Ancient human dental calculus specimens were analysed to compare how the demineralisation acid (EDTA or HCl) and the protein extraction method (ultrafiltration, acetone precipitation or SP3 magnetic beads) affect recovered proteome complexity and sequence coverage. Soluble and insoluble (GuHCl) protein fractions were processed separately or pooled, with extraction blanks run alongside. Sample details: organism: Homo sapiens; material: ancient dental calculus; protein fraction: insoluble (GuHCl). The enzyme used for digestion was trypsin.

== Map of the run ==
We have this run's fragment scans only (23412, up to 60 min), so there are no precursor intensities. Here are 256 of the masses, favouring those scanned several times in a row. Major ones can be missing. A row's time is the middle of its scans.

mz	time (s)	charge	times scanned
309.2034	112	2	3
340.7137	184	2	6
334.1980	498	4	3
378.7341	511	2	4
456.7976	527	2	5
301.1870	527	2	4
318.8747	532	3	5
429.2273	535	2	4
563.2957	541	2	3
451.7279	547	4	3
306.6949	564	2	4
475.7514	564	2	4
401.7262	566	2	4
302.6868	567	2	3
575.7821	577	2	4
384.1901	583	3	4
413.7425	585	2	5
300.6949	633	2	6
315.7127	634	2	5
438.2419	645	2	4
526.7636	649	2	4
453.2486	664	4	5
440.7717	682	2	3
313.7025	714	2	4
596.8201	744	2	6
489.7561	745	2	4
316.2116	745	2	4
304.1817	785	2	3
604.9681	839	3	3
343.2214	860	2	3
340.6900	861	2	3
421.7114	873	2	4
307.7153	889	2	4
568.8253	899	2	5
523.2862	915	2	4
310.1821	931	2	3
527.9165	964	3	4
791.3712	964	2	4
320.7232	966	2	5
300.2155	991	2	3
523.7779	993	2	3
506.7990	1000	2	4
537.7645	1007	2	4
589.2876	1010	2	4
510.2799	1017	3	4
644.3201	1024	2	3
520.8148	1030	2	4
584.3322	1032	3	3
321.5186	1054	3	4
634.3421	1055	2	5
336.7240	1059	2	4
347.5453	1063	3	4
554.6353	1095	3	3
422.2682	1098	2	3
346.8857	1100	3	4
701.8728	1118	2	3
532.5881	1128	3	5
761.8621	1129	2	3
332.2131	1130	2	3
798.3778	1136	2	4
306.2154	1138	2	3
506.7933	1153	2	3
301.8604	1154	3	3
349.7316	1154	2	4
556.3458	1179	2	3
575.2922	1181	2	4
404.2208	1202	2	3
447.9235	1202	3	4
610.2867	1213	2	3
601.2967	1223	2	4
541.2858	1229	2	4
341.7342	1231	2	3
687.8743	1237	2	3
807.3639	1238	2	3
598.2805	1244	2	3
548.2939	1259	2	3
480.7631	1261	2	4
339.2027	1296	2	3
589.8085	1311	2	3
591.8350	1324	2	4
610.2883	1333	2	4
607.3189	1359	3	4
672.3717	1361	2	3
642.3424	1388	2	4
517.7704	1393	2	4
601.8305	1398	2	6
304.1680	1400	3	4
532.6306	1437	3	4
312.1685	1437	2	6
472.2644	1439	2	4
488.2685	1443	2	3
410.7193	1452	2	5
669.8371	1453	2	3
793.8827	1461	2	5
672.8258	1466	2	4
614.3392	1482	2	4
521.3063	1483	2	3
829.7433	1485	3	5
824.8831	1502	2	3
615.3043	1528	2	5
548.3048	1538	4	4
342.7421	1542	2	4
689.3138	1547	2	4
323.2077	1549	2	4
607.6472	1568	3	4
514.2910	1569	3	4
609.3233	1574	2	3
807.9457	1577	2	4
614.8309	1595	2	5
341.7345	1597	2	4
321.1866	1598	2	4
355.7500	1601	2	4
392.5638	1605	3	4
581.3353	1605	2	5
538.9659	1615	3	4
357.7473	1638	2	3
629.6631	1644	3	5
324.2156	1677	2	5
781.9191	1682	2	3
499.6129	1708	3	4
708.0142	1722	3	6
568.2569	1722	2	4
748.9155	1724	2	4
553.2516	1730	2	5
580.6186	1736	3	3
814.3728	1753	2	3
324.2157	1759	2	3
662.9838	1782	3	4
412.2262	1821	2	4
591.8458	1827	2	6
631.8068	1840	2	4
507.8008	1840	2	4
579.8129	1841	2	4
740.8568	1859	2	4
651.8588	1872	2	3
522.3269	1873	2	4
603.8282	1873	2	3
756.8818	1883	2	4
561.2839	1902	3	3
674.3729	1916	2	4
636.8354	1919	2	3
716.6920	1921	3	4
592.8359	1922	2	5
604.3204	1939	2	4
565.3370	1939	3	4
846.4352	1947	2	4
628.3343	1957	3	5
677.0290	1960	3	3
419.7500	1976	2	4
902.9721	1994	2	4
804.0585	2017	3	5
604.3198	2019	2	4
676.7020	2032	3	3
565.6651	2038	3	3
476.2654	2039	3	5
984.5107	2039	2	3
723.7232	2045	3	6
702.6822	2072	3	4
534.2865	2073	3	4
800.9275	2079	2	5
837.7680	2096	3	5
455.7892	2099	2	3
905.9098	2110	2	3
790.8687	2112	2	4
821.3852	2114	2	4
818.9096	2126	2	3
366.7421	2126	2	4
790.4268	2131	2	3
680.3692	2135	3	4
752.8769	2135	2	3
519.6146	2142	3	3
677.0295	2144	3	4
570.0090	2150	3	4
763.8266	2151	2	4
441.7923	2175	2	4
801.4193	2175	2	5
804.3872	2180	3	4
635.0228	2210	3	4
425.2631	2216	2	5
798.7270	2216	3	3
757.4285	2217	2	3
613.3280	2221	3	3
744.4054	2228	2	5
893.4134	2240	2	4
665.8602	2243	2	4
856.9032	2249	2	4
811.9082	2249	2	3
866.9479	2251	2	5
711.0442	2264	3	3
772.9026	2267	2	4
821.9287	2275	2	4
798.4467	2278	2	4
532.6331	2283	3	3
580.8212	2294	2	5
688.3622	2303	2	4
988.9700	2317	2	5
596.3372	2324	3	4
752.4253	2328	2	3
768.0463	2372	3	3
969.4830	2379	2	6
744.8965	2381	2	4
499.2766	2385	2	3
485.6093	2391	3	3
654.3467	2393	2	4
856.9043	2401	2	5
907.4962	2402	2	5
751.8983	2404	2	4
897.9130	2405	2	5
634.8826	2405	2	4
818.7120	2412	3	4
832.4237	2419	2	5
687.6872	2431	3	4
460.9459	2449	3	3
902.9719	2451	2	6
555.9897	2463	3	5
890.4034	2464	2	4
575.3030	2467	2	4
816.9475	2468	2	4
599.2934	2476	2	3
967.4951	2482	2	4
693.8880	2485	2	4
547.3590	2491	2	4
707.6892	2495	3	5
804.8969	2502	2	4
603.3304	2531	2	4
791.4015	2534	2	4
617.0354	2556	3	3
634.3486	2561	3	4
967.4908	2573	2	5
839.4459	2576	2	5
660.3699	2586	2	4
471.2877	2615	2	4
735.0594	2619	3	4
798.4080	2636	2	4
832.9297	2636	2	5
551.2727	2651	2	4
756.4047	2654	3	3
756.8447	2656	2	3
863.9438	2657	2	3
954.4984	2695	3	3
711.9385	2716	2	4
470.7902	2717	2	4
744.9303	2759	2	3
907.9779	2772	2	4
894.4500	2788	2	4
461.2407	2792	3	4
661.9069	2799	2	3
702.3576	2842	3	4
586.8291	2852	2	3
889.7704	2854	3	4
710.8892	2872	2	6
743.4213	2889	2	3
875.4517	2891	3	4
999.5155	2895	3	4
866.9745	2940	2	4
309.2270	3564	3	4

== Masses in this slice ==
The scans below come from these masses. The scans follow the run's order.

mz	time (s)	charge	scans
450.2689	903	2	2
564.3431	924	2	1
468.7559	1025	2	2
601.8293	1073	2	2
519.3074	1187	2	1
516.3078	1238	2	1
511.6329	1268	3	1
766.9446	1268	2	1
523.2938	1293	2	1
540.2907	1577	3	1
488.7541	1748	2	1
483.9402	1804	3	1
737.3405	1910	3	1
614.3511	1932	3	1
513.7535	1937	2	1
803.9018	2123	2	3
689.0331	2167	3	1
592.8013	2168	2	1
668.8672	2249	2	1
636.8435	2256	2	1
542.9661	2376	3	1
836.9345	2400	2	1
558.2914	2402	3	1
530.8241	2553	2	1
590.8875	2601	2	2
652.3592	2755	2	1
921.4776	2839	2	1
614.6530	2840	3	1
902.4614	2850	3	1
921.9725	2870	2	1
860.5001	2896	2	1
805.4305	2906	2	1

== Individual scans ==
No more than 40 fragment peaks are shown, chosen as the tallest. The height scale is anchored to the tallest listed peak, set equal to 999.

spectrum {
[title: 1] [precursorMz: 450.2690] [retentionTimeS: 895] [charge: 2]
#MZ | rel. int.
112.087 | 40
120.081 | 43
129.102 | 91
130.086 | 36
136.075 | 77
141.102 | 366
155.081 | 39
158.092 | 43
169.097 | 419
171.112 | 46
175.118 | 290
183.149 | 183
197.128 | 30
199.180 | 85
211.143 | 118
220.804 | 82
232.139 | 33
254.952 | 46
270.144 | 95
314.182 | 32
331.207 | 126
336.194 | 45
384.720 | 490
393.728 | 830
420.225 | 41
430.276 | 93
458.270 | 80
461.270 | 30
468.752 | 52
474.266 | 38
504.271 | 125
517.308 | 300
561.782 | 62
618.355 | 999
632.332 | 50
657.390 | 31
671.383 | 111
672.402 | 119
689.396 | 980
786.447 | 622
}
Top hit: IPATSVGVR - 0.99
Peak annotations: {"175.12": "y1", "331.21": "y3", "430.28": "y4", "517.31": "y5", "618.36": "y6", "689.40": "y7", "786.45": "y8", "393.73": "y8^2", "211.14": "b2", "158.09": "y1-NH3", "314.18": "y3-NH3", "671.38": "y7-H2O", "336.19": "y7-H2O^2", "384.72": "y8-H2O^2", "183.15": "a2", "141.10": "int. PA-CO", "169.10": "int. PA", "270.14": "int. PAT", "112.09": "R-NH3 immonium"}

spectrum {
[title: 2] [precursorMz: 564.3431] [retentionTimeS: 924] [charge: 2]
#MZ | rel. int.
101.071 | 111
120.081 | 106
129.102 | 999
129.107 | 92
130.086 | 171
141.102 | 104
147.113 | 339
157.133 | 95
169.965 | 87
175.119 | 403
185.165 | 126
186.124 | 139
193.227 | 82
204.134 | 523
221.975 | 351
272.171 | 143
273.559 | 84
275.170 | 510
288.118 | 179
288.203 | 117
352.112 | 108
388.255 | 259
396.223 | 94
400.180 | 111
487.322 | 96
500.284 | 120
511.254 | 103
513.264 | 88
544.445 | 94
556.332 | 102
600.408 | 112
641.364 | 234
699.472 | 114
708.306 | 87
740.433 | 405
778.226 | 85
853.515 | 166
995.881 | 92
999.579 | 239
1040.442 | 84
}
Top hit: KGDQVIVIAGK - 0.99
Peak annotations: {"147.11": "y1", "204.13": "y2", "275.17": "y3", "388.26": "y4", "487.32": "y5", "600.41": "y6", "699.47": "y7", "999.58": "y10", "186.12": "b2", "641.36": "b6", "740.43": "b7", "853.52": "b8", "129.10": "y1-H2O", "130.09": "y1-NH3", "511.25": "b5-NH3", "400.18": "int. GDQV", "101.07": "Q immonium"}

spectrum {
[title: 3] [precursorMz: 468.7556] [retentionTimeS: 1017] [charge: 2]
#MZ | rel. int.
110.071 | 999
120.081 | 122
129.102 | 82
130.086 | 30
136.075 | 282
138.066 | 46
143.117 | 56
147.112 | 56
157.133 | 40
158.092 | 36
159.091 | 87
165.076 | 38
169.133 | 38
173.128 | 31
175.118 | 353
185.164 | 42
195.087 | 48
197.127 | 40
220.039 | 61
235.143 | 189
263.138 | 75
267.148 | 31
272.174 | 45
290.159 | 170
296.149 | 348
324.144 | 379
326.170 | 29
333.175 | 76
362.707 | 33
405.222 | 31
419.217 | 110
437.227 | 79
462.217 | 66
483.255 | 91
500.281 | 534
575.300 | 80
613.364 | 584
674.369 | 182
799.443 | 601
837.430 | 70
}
Top hit: HWIPVER - 0.98
Peak annotations: {"175.12": "y1", "500.28": "y4", "613.36": "y5", "799.44": "y6", "324.14": "b2", "437.23": "b3", "158.09": "y1-NH3", "483.26": "y4-NH3", "419.22": "b3-H2O", "296.15": "a2", "169.13": "int. PV-CO", "197.13": "int. PV", "326.17": "int. PVE", "110.07": "H immonium", "159.09": "W immonium"}

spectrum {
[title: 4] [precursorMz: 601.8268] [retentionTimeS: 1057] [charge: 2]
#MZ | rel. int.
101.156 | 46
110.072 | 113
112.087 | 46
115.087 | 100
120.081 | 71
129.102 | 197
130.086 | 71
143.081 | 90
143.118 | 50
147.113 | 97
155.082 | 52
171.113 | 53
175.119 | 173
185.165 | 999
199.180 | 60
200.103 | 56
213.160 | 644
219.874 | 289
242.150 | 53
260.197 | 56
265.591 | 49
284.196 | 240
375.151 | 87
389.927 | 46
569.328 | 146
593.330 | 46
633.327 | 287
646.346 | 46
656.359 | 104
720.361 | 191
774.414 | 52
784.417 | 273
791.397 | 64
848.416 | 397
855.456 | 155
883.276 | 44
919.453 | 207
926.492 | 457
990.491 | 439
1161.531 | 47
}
Top hit: LVAAGASPM[+15.9949]EIK - 0.99
Peak annotations: {"147.11": "y1", "260.20": "y2", "633.33": "y5", "720.36": "y6", "791.40": "y7", "848.42": "y8", "919.45": "y9", "990.49": "y10", "213.16": "b2", "284.20": "b3", "129.10": "y1-H2O", "130.09": "y1-NH3", "569.33": "y5-CH4SO", "656.36": "y6-CH4SO", "784.42": "y8-CH4SO", "855.46": "y9-CH4SO", "926.49": "y10-CH4SO", "185.17": "a2", "115.09": "int. AA-CO", "143.08": "int. AA", "143.12": "int. VA-CO", "171.11": "int. VA", "200.10": "int. AAG", "242.15": "int. VAA"}

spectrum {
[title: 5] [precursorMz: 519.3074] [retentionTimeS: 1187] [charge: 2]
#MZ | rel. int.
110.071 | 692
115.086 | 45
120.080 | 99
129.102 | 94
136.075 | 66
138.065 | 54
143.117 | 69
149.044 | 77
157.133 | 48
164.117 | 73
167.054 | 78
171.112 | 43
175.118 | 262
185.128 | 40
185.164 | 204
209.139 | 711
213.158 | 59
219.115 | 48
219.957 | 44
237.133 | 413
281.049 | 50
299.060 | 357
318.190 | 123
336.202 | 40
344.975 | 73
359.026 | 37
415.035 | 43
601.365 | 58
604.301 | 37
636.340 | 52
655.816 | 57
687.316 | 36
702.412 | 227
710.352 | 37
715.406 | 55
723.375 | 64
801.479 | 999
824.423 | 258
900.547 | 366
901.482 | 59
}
Top hit: HVVTALLER - 0.99
Peak annotations: {"175.12": "y1", "601.37": "y5", "702.41": "y6", "801.48": "y7", "900.55": "y8", "237.13": "b2", "336.20": "b3", "318.19": "b3-H2O", "209.14": "a2", "157.13": "int. AL-CO", "185.13": "int. AL", "110.07": "H immonium"}

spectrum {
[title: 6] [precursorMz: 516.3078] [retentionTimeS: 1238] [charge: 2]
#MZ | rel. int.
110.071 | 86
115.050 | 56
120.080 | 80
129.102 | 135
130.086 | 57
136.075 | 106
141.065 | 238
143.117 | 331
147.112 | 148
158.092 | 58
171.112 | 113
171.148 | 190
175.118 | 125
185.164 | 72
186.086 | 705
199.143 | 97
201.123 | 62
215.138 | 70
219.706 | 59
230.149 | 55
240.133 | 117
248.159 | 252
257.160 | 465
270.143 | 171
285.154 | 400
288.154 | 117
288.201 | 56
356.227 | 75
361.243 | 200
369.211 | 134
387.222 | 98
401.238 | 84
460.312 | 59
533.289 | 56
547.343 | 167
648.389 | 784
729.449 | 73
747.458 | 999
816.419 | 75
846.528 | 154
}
Top hit: GGAVVTSVITK - 0.99
Peak annotations: {"147.11": "y1", "248.16": "y2", "361.24": "y3", "460.31": "y4", "547.34": "y5", "648.39": "y6", "747.46": "y7", "846.53": "y8", "115.05": "b2", "186.09": "b3", "285.15": "b4", "129.10": "y1-H2O", "130.09": "y1-NH3", "230.15": "y2-H2O", "729.45": "y7-H2O", "158.09": "a3", "257.16": "a4", "143.12": "int. AV-CO", "171.11": "int. AV", "171.15": "int. VV-CO", "199.14": "int. VV", "201.12": "int. VT", "215.14": "int. IT", "270.14": "int. VTS-H2O", "288.15": "int. VTS", "387.22": "int. VVTS", "401.24": "int. TSVI"}

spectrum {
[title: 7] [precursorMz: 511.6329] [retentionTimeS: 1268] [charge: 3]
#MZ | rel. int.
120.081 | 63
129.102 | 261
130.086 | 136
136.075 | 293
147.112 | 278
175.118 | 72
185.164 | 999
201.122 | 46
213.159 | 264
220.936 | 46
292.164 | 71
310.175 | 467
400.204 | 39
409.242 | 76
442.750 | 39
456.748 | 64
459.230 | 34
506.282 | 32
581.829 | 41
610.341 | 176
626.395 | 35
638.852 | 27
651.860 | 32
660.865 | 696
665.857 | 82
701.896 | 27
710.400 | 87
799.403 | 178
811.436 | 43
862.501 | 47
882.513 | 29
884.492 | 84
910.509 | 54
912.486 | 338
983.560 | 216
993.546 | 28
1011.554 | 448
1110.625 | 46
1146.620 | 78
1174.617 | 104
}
Top hit: LVTGSGRPTAALVYK - 0.99
Peak annotations: {"147.11": "y1", "310.18": "y2", "409.24": "y3", "862.50": "y8", "581.83": "y11^2", "610.34": "y12^2", "660.87": "y13^2", "710.40": "y14^2", "213.16": "b2", "1011.55": "b11", "506.28": "b11^2", "129.10": "y1-H2O", "130.09": "y1-NH3", "292.16": "y2-H2O", "651.86": "y13-H2O^2", "993.55": "b11-H2O", "185.16": "a2", "983.56": "a11", "201.12": "int. VT", "136.08": "Y immonium"}

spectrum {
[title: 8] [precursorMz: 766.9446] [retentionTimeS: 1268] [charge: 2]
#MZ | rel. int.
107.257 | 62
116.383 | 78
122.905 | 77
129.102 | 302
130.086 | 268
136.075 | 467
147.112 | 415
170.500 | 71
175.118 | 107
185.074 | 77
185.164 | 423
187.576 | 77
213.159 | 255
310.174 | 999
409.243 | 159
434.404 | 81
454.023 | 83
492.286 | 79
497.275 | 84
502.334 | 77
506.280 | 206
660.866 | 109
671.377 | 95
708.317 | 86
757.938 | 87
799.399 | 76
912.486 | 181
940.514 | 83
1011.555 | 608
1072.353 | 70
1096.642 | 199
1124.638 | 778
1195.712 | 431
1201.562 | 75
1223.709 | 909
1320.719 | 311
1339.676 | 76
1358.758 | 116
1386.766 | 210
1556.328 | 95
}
The same neutral mass as scan 7, in a different charge state and at about the same time. Recurring here: scan 7's b2, b11, b11^2, y1, y2, y3 and y13^2.
Top hit: LVTGSGRPTAALVYK - 0.99
Peak annotations: {"147.11": "y1", "310.17": "y2", "409.24": "y3", "1320.72": "y13", "660.87": "y13^2", "213.16": "b2", "671.38": "b7", "940.51": "b10", "1011.56": "b11", "506.28": "b11^2", "1124.64": "b12", "1223.71": "b13", "1386.77": "b14", "129.10": "y1-H2O", "130.09": "y1-NH3", "497.28": "b6-H2O", "185.16": "a2", "1096.64": "a12", "1195.71": "a13", "757.94": "prec-H2O^2", "136.08": "Y immonium"}

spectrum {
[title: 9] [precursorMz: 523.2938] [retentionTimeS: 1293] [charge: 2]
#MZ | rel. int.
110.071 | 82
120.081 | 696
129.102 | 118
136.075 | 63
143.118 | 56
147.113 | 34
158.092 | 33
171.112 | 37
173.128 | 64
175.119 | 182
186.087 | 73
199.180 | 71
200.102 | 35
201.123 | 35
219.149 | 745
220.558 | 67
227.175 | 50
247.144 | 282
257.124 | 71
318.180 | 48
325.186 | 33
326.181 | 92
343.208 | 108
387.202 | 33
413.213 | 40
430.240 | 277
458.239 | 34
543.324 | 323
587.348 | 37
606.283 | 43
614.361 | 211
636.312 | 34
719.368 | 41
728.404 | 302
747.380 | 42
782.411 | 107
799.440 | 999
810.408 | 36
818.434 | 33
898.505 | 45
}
Top hit: FVANALSPAR - 0.99
Peak annotations: {"175.12": "y1", "343.21": "y3", "430.24": "y4", "543.32": "y5", "614.36": "y6", "728.40": "y7", "799.44": "y8", "898.51": "y9", "247.14": "b2", "318.18": "b3", "158.09": "y1-NH3", "326.18": "y3-NH3", "413.21": "y4-NH3", "782.41": "b8-H2O", "219.15": "a2", "143.12": "int. VA-CO", "171.11": "int. VA", "173.13": "int. LS-CO", "186.09": "int. AN", "201.12": "int. LS", "257.12": "int. ANA", "120.08": "F immonium"}

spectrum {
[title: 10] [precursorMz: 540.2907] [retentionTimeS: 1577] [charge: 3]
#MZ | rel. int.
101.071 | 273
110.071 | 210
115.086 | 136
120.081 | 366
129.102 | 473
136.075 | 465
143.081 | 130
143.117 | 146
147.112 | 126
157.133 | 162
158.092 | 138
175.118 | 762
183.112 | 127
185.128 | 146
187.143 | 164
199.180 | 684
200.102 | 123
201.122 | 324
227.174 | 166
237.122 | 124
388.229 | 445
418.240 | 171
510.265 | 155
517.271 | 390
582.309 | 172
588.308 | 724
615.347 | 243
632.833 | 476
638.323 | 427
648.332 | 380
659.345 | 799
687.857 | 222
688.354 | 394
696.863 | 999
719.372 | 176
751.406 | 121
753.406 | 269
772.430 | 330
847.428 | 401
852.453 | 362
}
Top hit: KSTPYAAQLAAEAAAR - 0.99
Peak annotations: {"175.12": "y1", "388.23": "y4", "517.27": "y5", "588.31": "y6", "659.35": "y7", "772.43": "y8", "648.33": "b6", "719.37": "b7", "847.43": "b8", "158.09": "y1-NH3", "101.07": "Q immonium", "136.08": "Y immonium"}

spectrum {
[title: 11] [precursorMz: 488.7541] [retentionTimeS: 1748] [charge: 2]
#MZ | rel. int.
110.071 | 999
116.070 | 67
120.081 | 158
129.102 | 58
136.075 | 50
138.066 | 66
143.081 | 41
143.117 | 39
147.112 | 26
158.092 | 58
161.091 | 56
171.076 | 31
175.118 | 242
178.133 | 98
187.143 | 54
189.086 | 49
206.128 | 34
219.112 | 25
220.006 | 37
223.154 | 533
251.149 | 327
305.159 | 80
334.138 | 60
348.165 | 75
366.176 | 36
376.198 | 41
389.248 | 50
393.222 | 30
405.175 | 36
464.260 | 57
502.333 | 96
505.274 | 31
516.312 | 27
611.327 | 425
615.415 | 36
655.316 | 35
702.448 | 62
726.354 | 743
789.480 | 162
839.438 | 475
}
Top hit: HLDFAAFR - 0.99
Peak annotations: {"175.12": "y1", "393.22": "y3", "464.26": "y4", "611.33": "y5", "726.35": "y6", "839.44": "y7", "251.15": "b2", "366.18": "b3", "655.32": "b6", "158.09": "y1-NH3", "305.16": "y2-NH3", "376.20": "y3-NH3", "348.17": "b3-H2O", "223.15": "a2", "143.08": "int. AA", "219.11": "int. FA", "334.14": "int. DFA", "405.18": "int. DFAA", "110.07": "H immonium", "120.08": "F immonium"}

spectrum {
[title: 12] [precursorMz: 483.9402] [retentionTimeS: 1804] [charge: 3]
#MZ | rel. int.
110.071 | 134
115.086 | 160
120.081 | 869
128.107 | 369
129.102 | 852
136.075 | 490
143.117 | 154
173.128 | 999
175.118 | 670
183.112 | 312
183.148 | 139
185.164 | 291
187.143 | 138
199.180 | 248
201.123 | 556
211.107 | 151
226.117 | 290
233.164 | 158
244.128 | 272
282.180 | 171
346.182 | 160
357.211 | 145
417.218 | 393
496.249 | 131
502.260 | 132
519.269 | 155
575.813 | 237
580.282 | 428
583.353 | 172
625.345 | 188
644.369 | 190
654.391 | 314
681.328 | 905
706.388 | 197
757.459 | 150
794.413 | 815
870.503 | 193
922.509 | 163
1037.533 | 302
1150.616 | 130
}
Top hit: VTVLDKLTYAGNR - 0.99
Peak annotations: {"175.12": "y1", "346.18": "y3", "417.22": "y4", "580.28": "y5", "681.33": "y6", "794.41": "y7", "922.51": "y8", "1037.53": "y9", "519.27": "y9^2", "1150.62": "y10", "575.81": "y10^2", "625.35": "y11^2", "201.12": "b2", "183.11": "b2-H2O", "282.18": "b3-H2O", "173.13": "a2", "244.13": "int. DK", "357.21": "int. LDK", "136.08": "Y immonium"}

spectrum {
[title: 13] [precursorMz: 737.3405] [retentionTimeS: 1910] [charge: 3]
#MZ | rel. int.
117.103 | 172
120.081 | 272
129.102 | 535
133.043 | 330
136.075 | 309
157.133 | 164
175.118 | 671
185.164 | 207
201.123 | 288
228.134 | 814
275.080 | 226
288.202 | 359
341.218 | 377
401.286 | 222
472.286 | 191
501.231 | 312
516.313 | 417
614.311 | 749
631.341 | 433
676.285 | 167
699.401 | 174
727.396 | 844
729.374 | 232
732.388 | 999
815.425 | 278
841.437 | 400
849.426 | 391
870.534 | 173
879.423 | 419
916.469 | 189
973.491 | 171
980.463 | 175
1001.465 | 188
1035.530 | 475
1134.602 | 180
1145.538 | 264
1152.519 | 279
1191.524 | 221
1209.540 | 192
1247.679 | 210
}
Top hit: no reliable match

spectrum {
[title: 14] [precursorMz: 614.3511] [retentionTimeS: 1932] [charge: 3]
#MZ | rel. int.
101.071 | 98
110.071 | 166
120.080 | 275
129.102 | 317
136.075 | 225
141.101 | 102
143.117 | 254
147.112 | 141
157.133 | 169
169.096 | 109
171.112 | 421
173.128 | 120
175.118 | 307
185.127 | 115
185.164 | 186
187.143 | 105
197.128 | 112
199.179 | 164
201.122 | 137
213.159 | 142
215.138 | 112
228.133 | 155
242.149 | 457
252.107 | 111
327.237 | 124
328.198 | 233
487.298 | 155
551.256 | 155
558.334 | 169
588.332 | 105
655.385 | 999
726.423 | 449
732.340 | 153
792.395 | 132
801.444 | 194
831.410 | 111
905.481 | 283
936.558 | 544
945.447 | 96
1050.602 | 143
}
Top hit: IGAIVAEHNPLAPAAQIR - 0.50 or IGAIVAEHNPLAPAAQLR - 0.50
The I/L forms fit the peaks equally well.
Peak annotations (first sequence): {"175.12": "y1", "487.30": "y4", "558.33": "y5", "655.39": "y6", "328.20": "y6^2", "726.42": "y7", "936.56": "y9", "1050.60": "y10", "171.11": "b2", "242.15": "b3", "905.48": "b9", "143.12": "a2", "141.10": "int. AP-CO", "157.13": "int. AI-CO", "169.10": "int. AP", "185.13": "int. AI", "185.16": "int. IV-CO", "213.16": "int. IV", "252.11": "int. HN", "101.07": "Q immonium", "110.07": "H immonium"}

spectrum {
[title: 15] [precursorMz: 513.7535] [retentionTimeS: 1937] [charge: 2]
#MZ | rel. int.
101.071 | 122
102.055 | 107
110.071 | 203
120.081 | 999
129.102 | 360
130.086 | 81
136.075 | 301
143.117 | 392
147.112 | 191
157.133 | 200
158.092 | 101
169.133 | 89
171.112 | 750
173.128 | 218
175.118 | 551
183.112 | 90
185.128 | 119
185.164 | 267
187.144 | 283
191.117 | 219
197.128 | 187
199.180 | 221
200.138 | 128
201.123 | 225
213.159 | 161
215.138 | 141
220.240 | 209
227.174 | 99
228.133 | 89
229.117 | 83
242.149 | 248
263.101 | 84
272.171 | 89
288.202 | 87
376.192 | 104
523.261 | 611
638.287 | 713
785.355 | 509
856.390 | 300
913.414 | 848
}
Top hit: LGAFDFNSR - 0.99
Peak annotations: {"175.12": "y1", "376.19": "y3", "523.26": "y4", "638.29": "y5", "785.36": "y6", "856.39": "y7", "913.41": "y8", "171.11": "b2", "242.15": "b3", "158.09": "y1-NH3", "143.12": "a2", "263.10": "int. FD", "120.08": "F immonium"}

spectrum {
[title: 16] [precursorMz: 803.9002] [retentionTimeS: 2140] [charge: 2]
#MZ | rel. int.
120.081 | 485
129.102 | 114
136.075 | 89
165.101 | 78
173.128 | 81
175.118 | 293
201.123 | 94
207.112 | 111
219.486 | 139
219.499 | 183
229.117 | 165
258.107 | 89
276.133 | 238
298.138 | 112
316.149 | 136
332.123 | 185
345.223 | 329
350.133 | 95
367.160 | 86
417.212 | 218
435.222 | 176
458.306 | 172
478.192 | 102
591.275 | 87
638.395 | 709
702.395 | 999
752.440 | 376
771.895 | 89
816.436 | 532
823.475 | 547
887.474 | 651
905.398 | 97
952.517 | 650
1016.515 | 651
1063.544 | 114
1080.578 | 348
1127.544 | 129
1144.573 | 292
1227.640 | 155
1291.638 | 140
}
Top hit: LDSFQEANPM[+15.9949]LGLR - 0.99
Peak annotations: {"175.12": "y1", "345.22": "y3", "458.31": "y4", "702.40": "y6", "816.44": "y7", "887.47": "y8", "1016.52": "y9", "1144.57": "y10", "1291.64": "y11", "229.12": "b2", "316.15": "b3", "591.28": "b5", "905.40": "b8", "638.40": "y6-CH4SO", "752.44": "y7-CH4SO", "823.48": "y8-CH4SO", "952.52": "y9-CH4SO", "1080.58": "y10-CH4SO", "1127.54": "y10-NH3", "1227.64": "y11-CH4SO", "298.14": "b3-H2O", "201.12": "a2", "771.90": "prec-CH4SO^2", "258.11": "int. QE", "276.13": "int. FQ", "332.12": "int. DSF-H2O", "350.13": "int. DSF", "478.19": "int. DSFQ", "120.08": "F immonium"}

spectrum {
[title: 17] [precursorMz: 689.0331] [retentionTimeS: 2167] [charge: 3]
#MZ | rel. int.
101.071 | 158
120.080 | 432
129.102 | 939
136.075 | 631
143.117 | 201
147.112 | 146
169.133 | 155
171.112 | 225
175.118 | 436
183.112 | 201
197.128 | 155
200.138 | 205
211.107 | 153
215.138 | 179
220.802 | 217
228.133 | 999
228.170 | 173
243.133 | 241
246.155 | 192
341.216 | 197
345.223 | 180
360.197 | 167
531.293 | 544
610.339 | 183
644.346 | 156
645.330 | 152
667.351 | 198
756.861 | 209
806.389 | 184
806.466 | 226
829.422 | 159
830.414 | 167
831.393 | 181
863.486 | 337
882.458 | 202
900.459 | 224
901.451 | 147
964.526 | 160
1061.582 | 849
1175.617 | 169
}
Top hit: INLEYVSANPTGPVHLGGAR - 0.99
Peak annotations: {"175.12": "y1", "246.16": "y2", "360.20": "y4", "610.34": "y6", "806.47": "y8", "863.49": "y9", "964.53": "y10", "1061.58": "y11", "531.29": "y11^2", "1175.62": "y12", "667.35": "y14^2", "228.13": "b2", "341.22": "b3", "211.11": "b2-NH3", "200.14": "a2", "143.12": "int. LG-CO", "169.13": "int. PV-CO", "171.11": "int. LG", "197.13": "int. PV", "215.14": "int. LE-CO", "243.13": "int. LE", "136.08": "Y immonium"}

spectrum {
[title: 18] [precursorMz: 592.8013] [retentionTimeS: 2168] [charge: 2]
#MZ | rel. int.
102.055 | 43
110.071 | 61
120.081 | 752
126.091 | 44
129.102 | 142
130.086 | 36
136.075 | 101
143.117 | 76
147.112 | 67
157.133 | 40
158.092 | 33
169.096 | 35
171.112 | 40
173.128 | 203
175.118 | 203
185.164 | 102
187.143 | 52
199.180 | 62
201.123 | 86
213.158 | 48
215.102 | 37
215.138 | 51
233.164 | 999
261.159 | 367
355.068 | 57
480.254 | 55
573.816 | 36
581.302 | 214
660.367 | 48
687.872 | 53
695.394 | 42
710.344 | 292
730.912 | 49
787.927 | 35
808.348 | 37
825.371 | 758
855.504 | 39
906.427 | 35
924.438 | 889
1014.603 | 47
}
Top hit: FIVN[+0.9840]ETASFR - 0.99
Peak annotations: {"175.12": "y1", "480.25": "y4", "581.30": "y5", "710.34": "y6", "825.37": "y7", "924.44": "y8", "261.16": "b2", "158.09": "y1-NH3", "808.35": "y7-NH3", "906.43": "y8-H2O", "233.16": "a2", "185.16": "int. IV-CO", "213.16": "int. IV", "215.10": "int. VN[+0.9840]", "102.06": "E immonium", "120.08": "F immonium"}

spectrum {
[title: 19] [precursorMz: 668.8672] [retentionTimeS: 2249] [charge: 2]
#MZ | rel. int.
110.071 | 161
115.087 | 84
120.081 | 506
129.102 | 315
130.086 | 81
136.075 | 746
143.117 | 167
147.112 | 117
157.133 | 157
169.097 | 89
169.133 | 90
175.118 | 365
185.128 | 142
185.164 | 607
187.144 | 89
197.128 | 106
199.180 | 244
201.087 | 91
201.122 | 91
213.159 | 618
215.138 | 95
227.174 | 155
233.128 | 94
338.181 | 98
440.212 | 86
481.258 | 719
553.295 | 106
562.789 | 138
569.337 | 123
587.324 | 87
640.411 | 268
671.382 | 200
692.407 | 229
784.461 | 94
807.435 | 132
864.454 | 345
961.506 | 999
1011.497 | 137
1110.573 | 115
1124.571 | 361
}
Top hit: IVYPGDQLIYR - 0.99
Peak annotations: {"175.12": "y1", "338.18": "y2", "692.41": "y5", "807.44": "y6", "864.45": "y7", "961.51": "y8", "481.26": "y8^2", "1124.57": "y9", "562.79": "y9^2", "213.16": "b2", "185.16": "a2", "199.18": "int. LI-CO", "227.17": "int. LI", "136.08": "Y immonium"}

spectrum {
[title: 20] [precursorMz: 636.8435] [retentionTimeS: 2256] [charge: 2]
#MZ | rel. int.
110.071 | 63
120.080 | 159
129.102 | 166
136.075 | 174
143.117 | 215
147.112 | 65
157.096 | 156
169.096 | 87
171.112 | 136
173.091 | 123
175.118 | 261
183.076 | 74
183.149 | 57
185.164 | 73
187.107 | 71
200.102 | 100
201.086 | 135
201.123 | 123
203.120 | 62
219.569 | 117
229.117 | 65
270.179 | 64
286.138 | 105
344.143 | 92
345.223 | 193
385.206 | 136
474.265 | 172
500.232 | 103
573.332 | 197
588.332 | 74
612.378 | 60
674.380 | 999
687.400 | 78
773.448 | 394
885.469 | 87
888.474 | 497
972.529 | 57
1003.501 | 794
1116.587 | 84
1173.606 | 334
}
Top hit: unidentified

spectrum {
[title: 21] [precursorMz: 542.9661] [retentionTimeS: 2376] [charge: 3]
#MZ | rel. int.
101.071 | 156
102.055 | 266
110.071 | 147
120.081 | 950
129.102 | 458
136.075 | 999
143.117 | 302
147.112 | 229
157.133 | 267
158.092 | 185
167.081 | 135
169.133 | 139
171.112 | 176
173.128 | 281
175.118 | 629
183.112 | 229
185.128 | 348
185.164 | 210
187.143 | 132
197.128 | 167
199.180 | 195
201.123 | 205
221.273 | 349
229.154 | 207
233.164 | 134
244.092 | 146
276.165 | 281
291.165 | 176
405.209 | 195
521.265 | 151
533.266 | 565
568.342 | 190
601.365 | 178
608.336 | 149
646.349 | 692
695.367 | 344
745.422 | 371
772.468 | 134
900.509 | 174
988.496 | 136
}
Top hit: QAAILAAGGEVLQETR - 0.99
Peak annotations: {"175.12": "y1", "276.17": "y2", "405.21": "y3", "533.27": "y4", "646.35": "y5", "745.42": "y6", "988.50": "y9", "568.34": "b6", "158.09": "y1-NH3", "521.27": "y10-H2O^2", "101.07": "a1", "244.09": "int. GGE", "102.06": "E immonium"}

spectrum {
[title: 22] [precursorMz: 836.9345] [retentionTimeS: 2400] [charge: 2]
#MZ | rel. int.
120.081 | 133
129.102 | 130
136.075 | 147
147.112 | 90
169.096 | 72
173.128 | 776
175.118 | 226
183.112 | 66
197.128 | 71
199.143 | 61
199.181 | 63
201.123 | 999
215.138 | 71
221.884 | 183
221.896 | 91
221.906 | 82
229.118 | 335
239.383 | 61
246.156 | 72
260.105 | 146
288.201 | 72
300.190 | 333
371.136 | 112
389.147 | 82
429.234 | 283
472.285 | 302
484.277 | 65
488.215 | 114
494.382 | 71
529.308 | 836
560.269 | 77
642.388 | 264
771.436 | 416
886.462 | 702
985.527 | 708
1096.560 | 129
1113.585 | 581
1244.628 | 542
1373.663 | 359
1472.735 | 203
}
Top hit: TVVEMQVDEIGPSLR - 0.99
Peak annotations: {"175.12": "y1", "288.20": "y2", "472.29": "y4", "529.31": "y5", "642.39": "y6", "771.44": "y7", "886.46": "y8", "985.53": "y9", "1113.59": "y10", "1244.63": "y11", "1373.66": "y12", "1472.74": "y13", "201.12": "b2", "300.19": "b3", "429.23": "b4", "560.27": "b5", "1096.56": "y10-NH3", "183.11": "b2-H2O", "173.13": "a2", "199.14": "int. VV", "229.12": "int. VE", "260.11": "int. MQ", "371.14": "int. EMQ-H2O", "389.15": "int. EMQ", "488.22": "int. VEMQ"}

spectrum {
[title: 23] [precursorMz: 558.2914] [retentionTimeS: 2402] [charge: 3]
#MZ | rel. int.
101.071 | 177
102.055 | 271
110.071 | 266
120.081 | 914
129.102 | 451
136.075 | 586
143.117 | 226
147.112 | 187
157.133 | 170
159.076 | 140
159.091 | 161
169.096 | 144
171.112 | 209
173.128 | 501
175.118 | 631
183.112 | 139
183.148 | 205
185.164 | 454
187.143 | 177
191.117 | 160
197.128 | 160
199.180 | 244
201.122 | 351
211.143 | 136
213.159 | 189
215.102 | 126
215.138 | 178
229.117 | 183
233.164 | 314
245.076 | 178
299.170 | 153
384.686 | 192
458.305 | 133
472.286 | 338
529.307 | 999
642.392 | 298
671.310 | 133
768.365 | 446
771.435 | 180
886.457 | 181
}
The same neutral mass as scan 22, in a different charge state and at about the same time. Recurring here: that scan's b2, y1, y4, y5, y6, y7 and y8.
Top hit: TVVEMQVDEIGPSLR - 0.99
Peak annotations: {"175.12": "y1", "472.29": "y4", "529.31": "y5", "642.39": "y6", "771.44": "y7", "886.46": "y8", "201.12": "b2", "183.11": "b2-H2O", "671.31": "b6-NH3", "173.13": "a2", "101.07": "Q immonium", "102.06": "E immonium"}

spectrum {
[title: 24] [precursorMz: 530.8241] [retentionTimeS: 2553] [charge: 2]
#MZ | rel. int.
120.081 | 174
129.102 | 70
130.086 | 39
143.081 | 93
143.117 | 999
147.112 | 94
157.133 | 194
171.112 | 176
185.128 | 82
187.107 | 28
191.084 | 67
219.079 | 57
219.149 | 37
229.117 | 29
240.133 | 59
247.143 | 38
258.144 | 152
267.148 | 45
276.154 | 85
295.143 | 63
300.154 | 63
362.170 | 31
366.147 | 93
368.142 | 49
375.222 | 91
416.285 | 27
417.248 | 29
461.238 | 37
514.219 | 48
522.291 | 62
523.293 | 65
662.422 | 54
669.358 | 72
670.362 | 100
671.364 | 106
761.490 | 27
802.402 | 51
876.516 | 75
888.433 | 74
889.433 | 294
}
Top hit: ALDVFVVAVK - 0.90
Peak annotations: {"147.11": "y1", "416.29": "y4", "662.42": "y6", "761.49": "y7", "876.52": "y8", "185.13": "b2", "300.15": "b3", "129.10": "y1-H2O", "130.09": "y1-NH3", "157.13": "a2", "362.17": "int. DVF", "417.25": "int. FVVA", "461.24": "int. DVFV", "120.08": "F immonium"}

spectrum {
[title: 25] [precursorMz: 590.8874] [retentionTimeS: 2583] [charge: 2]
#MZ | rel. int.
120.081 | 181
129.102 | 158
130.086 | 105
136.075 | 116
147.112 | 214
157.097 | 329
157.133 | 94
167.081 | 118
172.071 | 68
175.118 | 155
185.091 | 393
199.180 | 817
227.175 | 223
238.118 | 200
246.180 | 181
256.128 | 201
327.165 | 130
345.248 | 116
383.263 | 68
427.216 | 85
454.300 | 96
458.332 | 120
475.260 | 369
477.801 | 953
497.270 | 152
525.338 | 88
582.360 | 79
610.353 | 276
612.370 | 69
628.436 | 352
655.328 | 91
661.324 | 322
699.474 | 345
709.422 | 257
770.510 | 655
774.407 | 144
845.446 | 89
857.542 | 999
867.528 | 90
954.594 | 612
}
Top hit: LLPSAAGLLVVK - 0.99
Peak annotations: {"147.11": "y1", "246.18": "y2", "345.25": "y3", "458.33": "y4", "628.44": "y6", "699.47": "y7", "770.51": "y8", "857.54": "y9", "954.59": "y10", "477.80": "y10^2", "227.18": "b2", "610.35": "b7", "129.10": "y1-H2O", "130.09": "y1-NH3", "525.34": "y11-H2O^2", "199.18": "a2", "582.36": "a7", "157.10": "int. PS-CO", "167.08": "int. PS-H2O", "185.09": "int. PS", "238.12": "int. PSA-H2O", "256.13": "int. PSA", "327.17": "int. PSAA", "383.26": "int. GLLV", "497.27": "int. PSAAGL"}

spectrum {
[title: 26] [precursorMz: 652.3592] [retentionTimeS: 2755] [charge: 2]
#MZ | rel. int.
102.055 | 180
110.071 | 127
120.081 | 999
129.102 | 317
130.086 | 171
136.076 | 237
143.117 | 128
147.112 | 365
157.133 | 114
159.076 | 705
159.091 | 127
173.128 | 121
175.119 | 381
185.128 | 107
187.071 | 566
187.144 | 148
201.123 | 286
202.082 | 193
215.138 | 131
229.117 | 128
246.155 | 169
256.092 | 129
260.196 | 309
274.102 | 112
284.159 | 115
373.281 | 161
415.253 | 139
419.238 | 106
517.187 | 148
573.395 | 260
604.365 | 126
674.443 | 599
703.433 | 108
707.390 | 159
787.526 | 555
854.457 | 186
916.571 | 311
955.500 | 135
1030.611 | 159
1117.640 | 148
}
Top hit: DASNELTSLILK - 0.99
Peak annotations: {"147.11": "y1", "260.20": "y2", "373.28": "y3", "573.40": "y5", "674.44": "y6", "787.53": "y7", "916.57": "y8", "1030.61": "y9", "1117.64": "y10", "187.07": "b2", "274.10": "b3", "517.19": "b5", "129.10": "y1-H2O", "130.09": "y1-NH3", "256.09": "b3-H2O", "159.08": "a2", "173.13": "int. SL-CO", "187.14": "int. LT-CO", "201.12": "int. SL", "202.08": "int. SN", "215.14": "int. LT", "415.25": "int. LTSL", "102.06": "E immonium"}

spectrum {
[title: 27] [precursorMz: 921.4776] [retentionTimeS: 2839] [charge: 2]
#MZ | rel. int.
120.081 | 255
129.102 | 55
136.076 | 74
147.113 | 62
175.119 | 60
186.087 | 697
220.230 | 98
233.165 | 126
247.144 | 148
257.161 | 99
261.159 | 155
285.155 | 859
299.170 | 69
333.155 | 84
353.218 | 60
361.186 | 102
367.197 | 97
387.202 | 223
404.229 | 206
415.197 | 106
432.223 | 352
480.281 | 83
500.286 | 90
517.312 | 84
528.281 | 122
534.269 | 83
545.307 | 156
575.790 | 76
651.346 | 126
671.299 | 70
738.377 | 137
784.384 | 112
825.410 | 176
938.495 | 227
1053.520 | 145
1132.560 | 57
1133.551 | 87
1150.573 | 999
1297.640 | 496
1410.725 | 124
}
Top hit: ANVFIFPDLSSGNIGYK - 0.99
Peak annotations: {"147.11": "y1", "367.20": "y3", "480.28": "y4", "651.35": "y6", "738.38": "y7", "825.41": "y8", "938.50": "y9", "1053.52": "y10", "1150.57": "y11", "575.79": "y11^2", "1297.64": "y12", "1410.73": "y13", "186.09": "b2", "285.16": "b3", "432.22": "b4", "545.31": "b5", "129.10": "y1-H2O", "1132.56": "y11-H2O", "1133.55": "y11-NH3", "415.20": "b4-NH3", "528.28": "b5-NH3", "257.16": "a3", "404.23": "a4", "517.31": "a5", "233.17": "int. FI-CO", "247.14": "int. VF", "261.16": "int. FI", "361.19": "int. NVF", "120.08": "F immonium", "136.08": "Y immonium"}

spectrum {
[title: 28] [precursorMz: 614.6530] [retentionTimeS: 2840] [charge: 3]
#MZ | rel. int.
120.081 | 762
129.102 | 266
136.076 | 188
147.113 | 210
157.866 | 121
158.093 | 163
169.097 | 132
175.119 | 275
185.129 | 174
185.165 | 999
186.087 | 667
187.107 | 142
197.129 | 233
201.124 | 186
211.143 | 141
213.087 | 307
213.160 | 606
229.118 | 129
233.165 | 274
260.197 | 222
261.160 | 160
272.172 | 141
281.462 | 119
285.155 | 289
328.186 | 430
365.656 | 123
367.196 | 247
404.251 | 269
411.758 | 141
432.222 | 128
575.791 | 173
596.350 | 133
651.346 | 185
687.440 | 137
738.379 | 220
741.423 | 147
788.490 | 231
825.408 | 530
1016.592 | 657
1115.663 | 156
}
Same neutral mass as scan 27, at another charge and at about the same time. Shared peaks include scan 27's b3, b4, y1, y3, y6, y7, y8 and y11^2.
Top hit: ANVFIFPDLSSGNIGYK - 0.99
Peak annotations: {"147.11": "y1", "367.20": "y3", "651.35": "y6", "738.38": "y7", "825.41": "y8", "575.79": "y11^2", "186.09": "b2", "285.16": "b3", "432.22": "b4", "129.10": "y1-H2O", "158.09": "a2", "120.08": "F immonium", "136.08": "Y immonium"}

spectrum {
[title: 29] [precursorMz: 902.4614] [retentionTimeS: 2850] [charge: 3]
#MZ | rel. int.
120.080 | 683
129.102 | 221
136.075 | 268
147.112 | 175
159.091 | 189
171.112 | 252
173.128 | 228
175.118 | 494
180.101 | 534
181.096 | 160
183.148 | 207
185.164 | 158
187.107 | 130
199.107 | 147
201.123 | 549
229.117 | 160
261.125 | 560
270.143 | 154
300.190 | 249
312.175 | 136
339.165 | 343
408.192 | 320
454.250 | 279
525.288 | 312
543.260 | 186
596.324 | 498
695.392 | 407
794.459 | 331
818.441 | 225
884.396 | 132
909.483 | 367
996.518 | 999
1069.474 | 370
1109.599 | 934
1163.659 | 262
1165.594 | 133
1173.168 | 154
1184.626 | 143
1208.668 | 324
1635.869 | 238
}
Top hit: LM[+15.9949]FYGQGAGGAPTASAVLSDVVAAAAHR isolated at M+1 - 0.99
Peak annotations: {"175.12": "y1", "312.18": "y2", "454.25": "y4", "525.29": "y5", "596.32": "y6", "695.39": "y7", "794.46": "y8", "909.48": "y9", "996.52": "y10", "1109.60": "y11", "1208.67": "y12", "1635.87": "y17", "818.44": "y17^2", "261.13": "b2", "408.19": "b3", "884.40": "b8", "1069.47": "b11", "171.11": "int. AV", "173.13": "int. LS-CO", "181.10": "int. PT-H2O", "199.11": "int. PT", "201.12": "int. LS", "270.14": "int. APT", "300.19": "int. VLS", "120.08": "F immonium", "136.08": "Y immonium"}

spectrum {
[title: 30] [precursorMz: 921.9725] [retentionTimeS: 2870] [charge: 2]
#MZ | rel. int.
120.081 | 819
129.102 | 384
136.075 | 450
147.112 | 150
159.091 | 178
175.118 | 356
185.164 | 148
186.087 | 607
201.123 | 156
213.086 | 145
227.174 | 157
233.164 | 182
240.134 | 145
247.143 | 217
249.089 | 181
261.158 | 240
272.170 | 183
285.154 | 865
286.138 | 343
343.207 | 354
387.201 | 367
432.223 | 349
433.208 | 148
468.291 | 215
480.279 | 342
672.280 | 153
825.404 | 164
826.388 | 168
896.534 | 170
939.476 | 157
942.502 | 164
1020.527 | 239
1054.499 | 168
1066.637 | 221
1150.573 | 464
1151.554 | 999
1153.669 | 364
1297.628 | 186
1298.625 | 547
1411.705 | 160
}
Compared with scan 27, this peptide measures about 0.99 Da heavier. Shared peaks include scan 27's b2, b3, b4, y1 and y4. Shifted by that mass: scan 27's y8 to 826.39, y9 to 939.48, y10 to 1054.50, y11 to 1151.55, y12 to 1298.63.
Top hit: ANVFIFPDLSSGN[+0.9840]IGYK - 0.95
Peak annotations: {"147.11": "y1", "480.28": "y4", "826.39": "y8", "939.48": "y9", "1054.50": "y10", "1151.55": "y11", "1298.63": "y12", "1411.71": "y13", "186.09": "b2", "285.15": "b3", "432.22": "b4", "129.10": "y1-H2O", "201.12": "int. LS", "213.09": "int. PD", "233.16": "int. FI-CO", "247.14": "int. VF", "261.16": "int. FI", "286.14": "int. GN[+0.9840]I", "120.08": "F immonium", "136.08": "Y immonium"}

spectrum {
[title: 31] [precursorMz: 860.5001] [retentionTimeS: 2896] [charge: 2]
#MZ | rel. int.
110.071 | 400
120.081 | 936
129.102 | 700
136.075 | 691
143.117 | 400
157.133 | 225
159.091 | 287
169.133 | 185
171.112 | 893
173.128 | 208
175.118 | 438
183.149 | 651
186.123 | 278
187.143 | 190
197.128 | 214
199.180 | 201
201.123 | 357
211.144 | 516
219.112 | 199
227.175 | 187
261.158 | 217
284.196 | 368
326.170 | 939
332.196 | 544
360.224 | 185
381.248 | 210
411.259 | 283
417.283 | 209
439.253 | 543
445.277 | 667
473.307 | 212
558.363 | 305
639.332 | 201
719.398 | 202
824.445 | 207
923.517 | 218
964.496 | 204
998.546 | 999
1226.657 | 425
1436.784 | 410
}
Top hit: VALPLDIPVEAELGKVG - 0.90
Peak annotations: {"360.22": "y4", "473.31": "y5", "998.55": "y10", "1226.66": "y12", "1436.78": "y14", "171.11": "b2", "284.20": "b3", "381.25": "b4", "143.12": "a2", "326.17": "int. PLD", "439.25": "int. LPLD", "639.33": "int. PVEAEL"}

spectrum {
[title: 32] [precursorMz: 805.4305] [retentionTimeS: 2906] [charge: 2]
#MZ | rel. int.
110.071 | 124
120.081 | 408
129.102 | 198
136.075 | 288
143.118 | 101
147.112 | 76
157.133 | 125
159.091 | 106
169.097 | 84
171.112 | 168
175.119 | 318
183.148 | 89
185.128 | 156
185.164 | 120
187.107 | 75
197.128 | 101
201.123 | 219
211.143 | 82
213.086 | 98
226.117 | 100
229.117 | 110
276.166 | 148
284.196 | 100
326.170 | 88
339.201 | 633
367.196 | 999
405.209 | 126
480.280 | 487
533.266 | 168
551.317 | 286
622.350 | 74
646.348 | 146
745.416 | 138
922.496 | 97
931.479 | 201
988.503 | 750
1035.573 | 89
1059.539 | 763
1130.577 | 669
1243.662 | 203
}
Relative to scan 21, the neutral mass is about 17.03 Da lighter. The peaks in common include scan 21's y1, y2, y3, y4, y5, y6 and y9. Shifted by that mass: that scan's b6 to 551.32.
Top hit: [-17.0265]-QAAILAAGGEVLQETR - 0.99
Peak annotations: {"175.12": "y1", "276.17": "y2", "405.21": "y3", "533.27": "y4", "646.35": "y5", "745.42": "y6", "931.48": "y8", "988.50": "y9", "1059.54": "y10", "1130.58": "y11", "1243.66": "y12", "367.20": "b4", "480.28": "b5", "551.32": "b6", "622.35": "b7", "226.12": "a3", "339.20": "a4", "157.13": "int. AI-CO", "185.13": "int. AI", "201.12": "int. EV-CO", "229.12": "int. EV"}

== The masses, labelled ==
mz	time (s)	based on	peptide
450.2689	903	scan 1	IPATSVGVR
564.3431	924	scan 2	KGDQVIVIAGK
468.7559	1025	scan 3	HWIPVER
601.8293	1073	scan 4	LVAAGASPM[+15.9949]EIK
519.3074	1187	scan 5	HVVTALLER
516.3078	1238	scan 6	GGAVVTSVITK
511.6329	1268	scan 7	LVTGSGRPTAALVYK
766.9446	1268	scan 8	LVTGSGRPTAALVYK
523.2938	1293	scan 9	FVANALSPAR
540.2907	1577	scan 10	KSTPYAAQLAAEAAAR
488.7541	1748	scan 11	HLDFAAFR
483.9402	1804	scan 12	VTVLDKLTYAGNR
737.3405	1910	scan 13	not assigned
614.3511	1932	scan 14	IGAIVAEHNPLAPAAQIR (I or L uncertain)
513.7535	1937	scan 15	LGAFDFNSR
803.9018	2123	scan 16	LDSFQEANPM[+15.9949]LGLR
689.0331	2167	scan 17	INLEYVSANPTGPVHLGGAR
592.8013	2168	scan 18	FIVN[+0.9840]ETASFR
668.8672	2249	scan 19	IVYPGDQLIYR
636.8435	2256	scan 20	not assigned
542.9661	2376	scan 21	QAAILAAGGEVLQETR
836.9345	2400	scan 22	TVVEMQVDEIGPSLR
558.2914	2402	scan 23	TVVEMQVDEIGPSLR
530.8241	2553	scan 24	ALDVFVVAVK
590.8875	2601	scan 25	LLPSAAGLLVVK
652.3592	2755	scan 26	DASNELTSLILK
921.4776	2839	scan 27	ANVFIFPDLSSGNIGYK
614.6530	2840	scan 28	ANVFIFPDLSSGNIGYK
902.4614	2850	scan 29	LM[+15.9949]FYGQGAGGAPTASAVLSDVVAAAAHR isolated at M+1
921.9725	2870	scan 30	ANVFIFPDLSSGN[+0.9840]IGYK
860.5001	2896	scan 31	VALPLDIPVEAELGKVG
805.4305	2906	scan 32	[-17.0265]-QAAILAAGGEVLQETR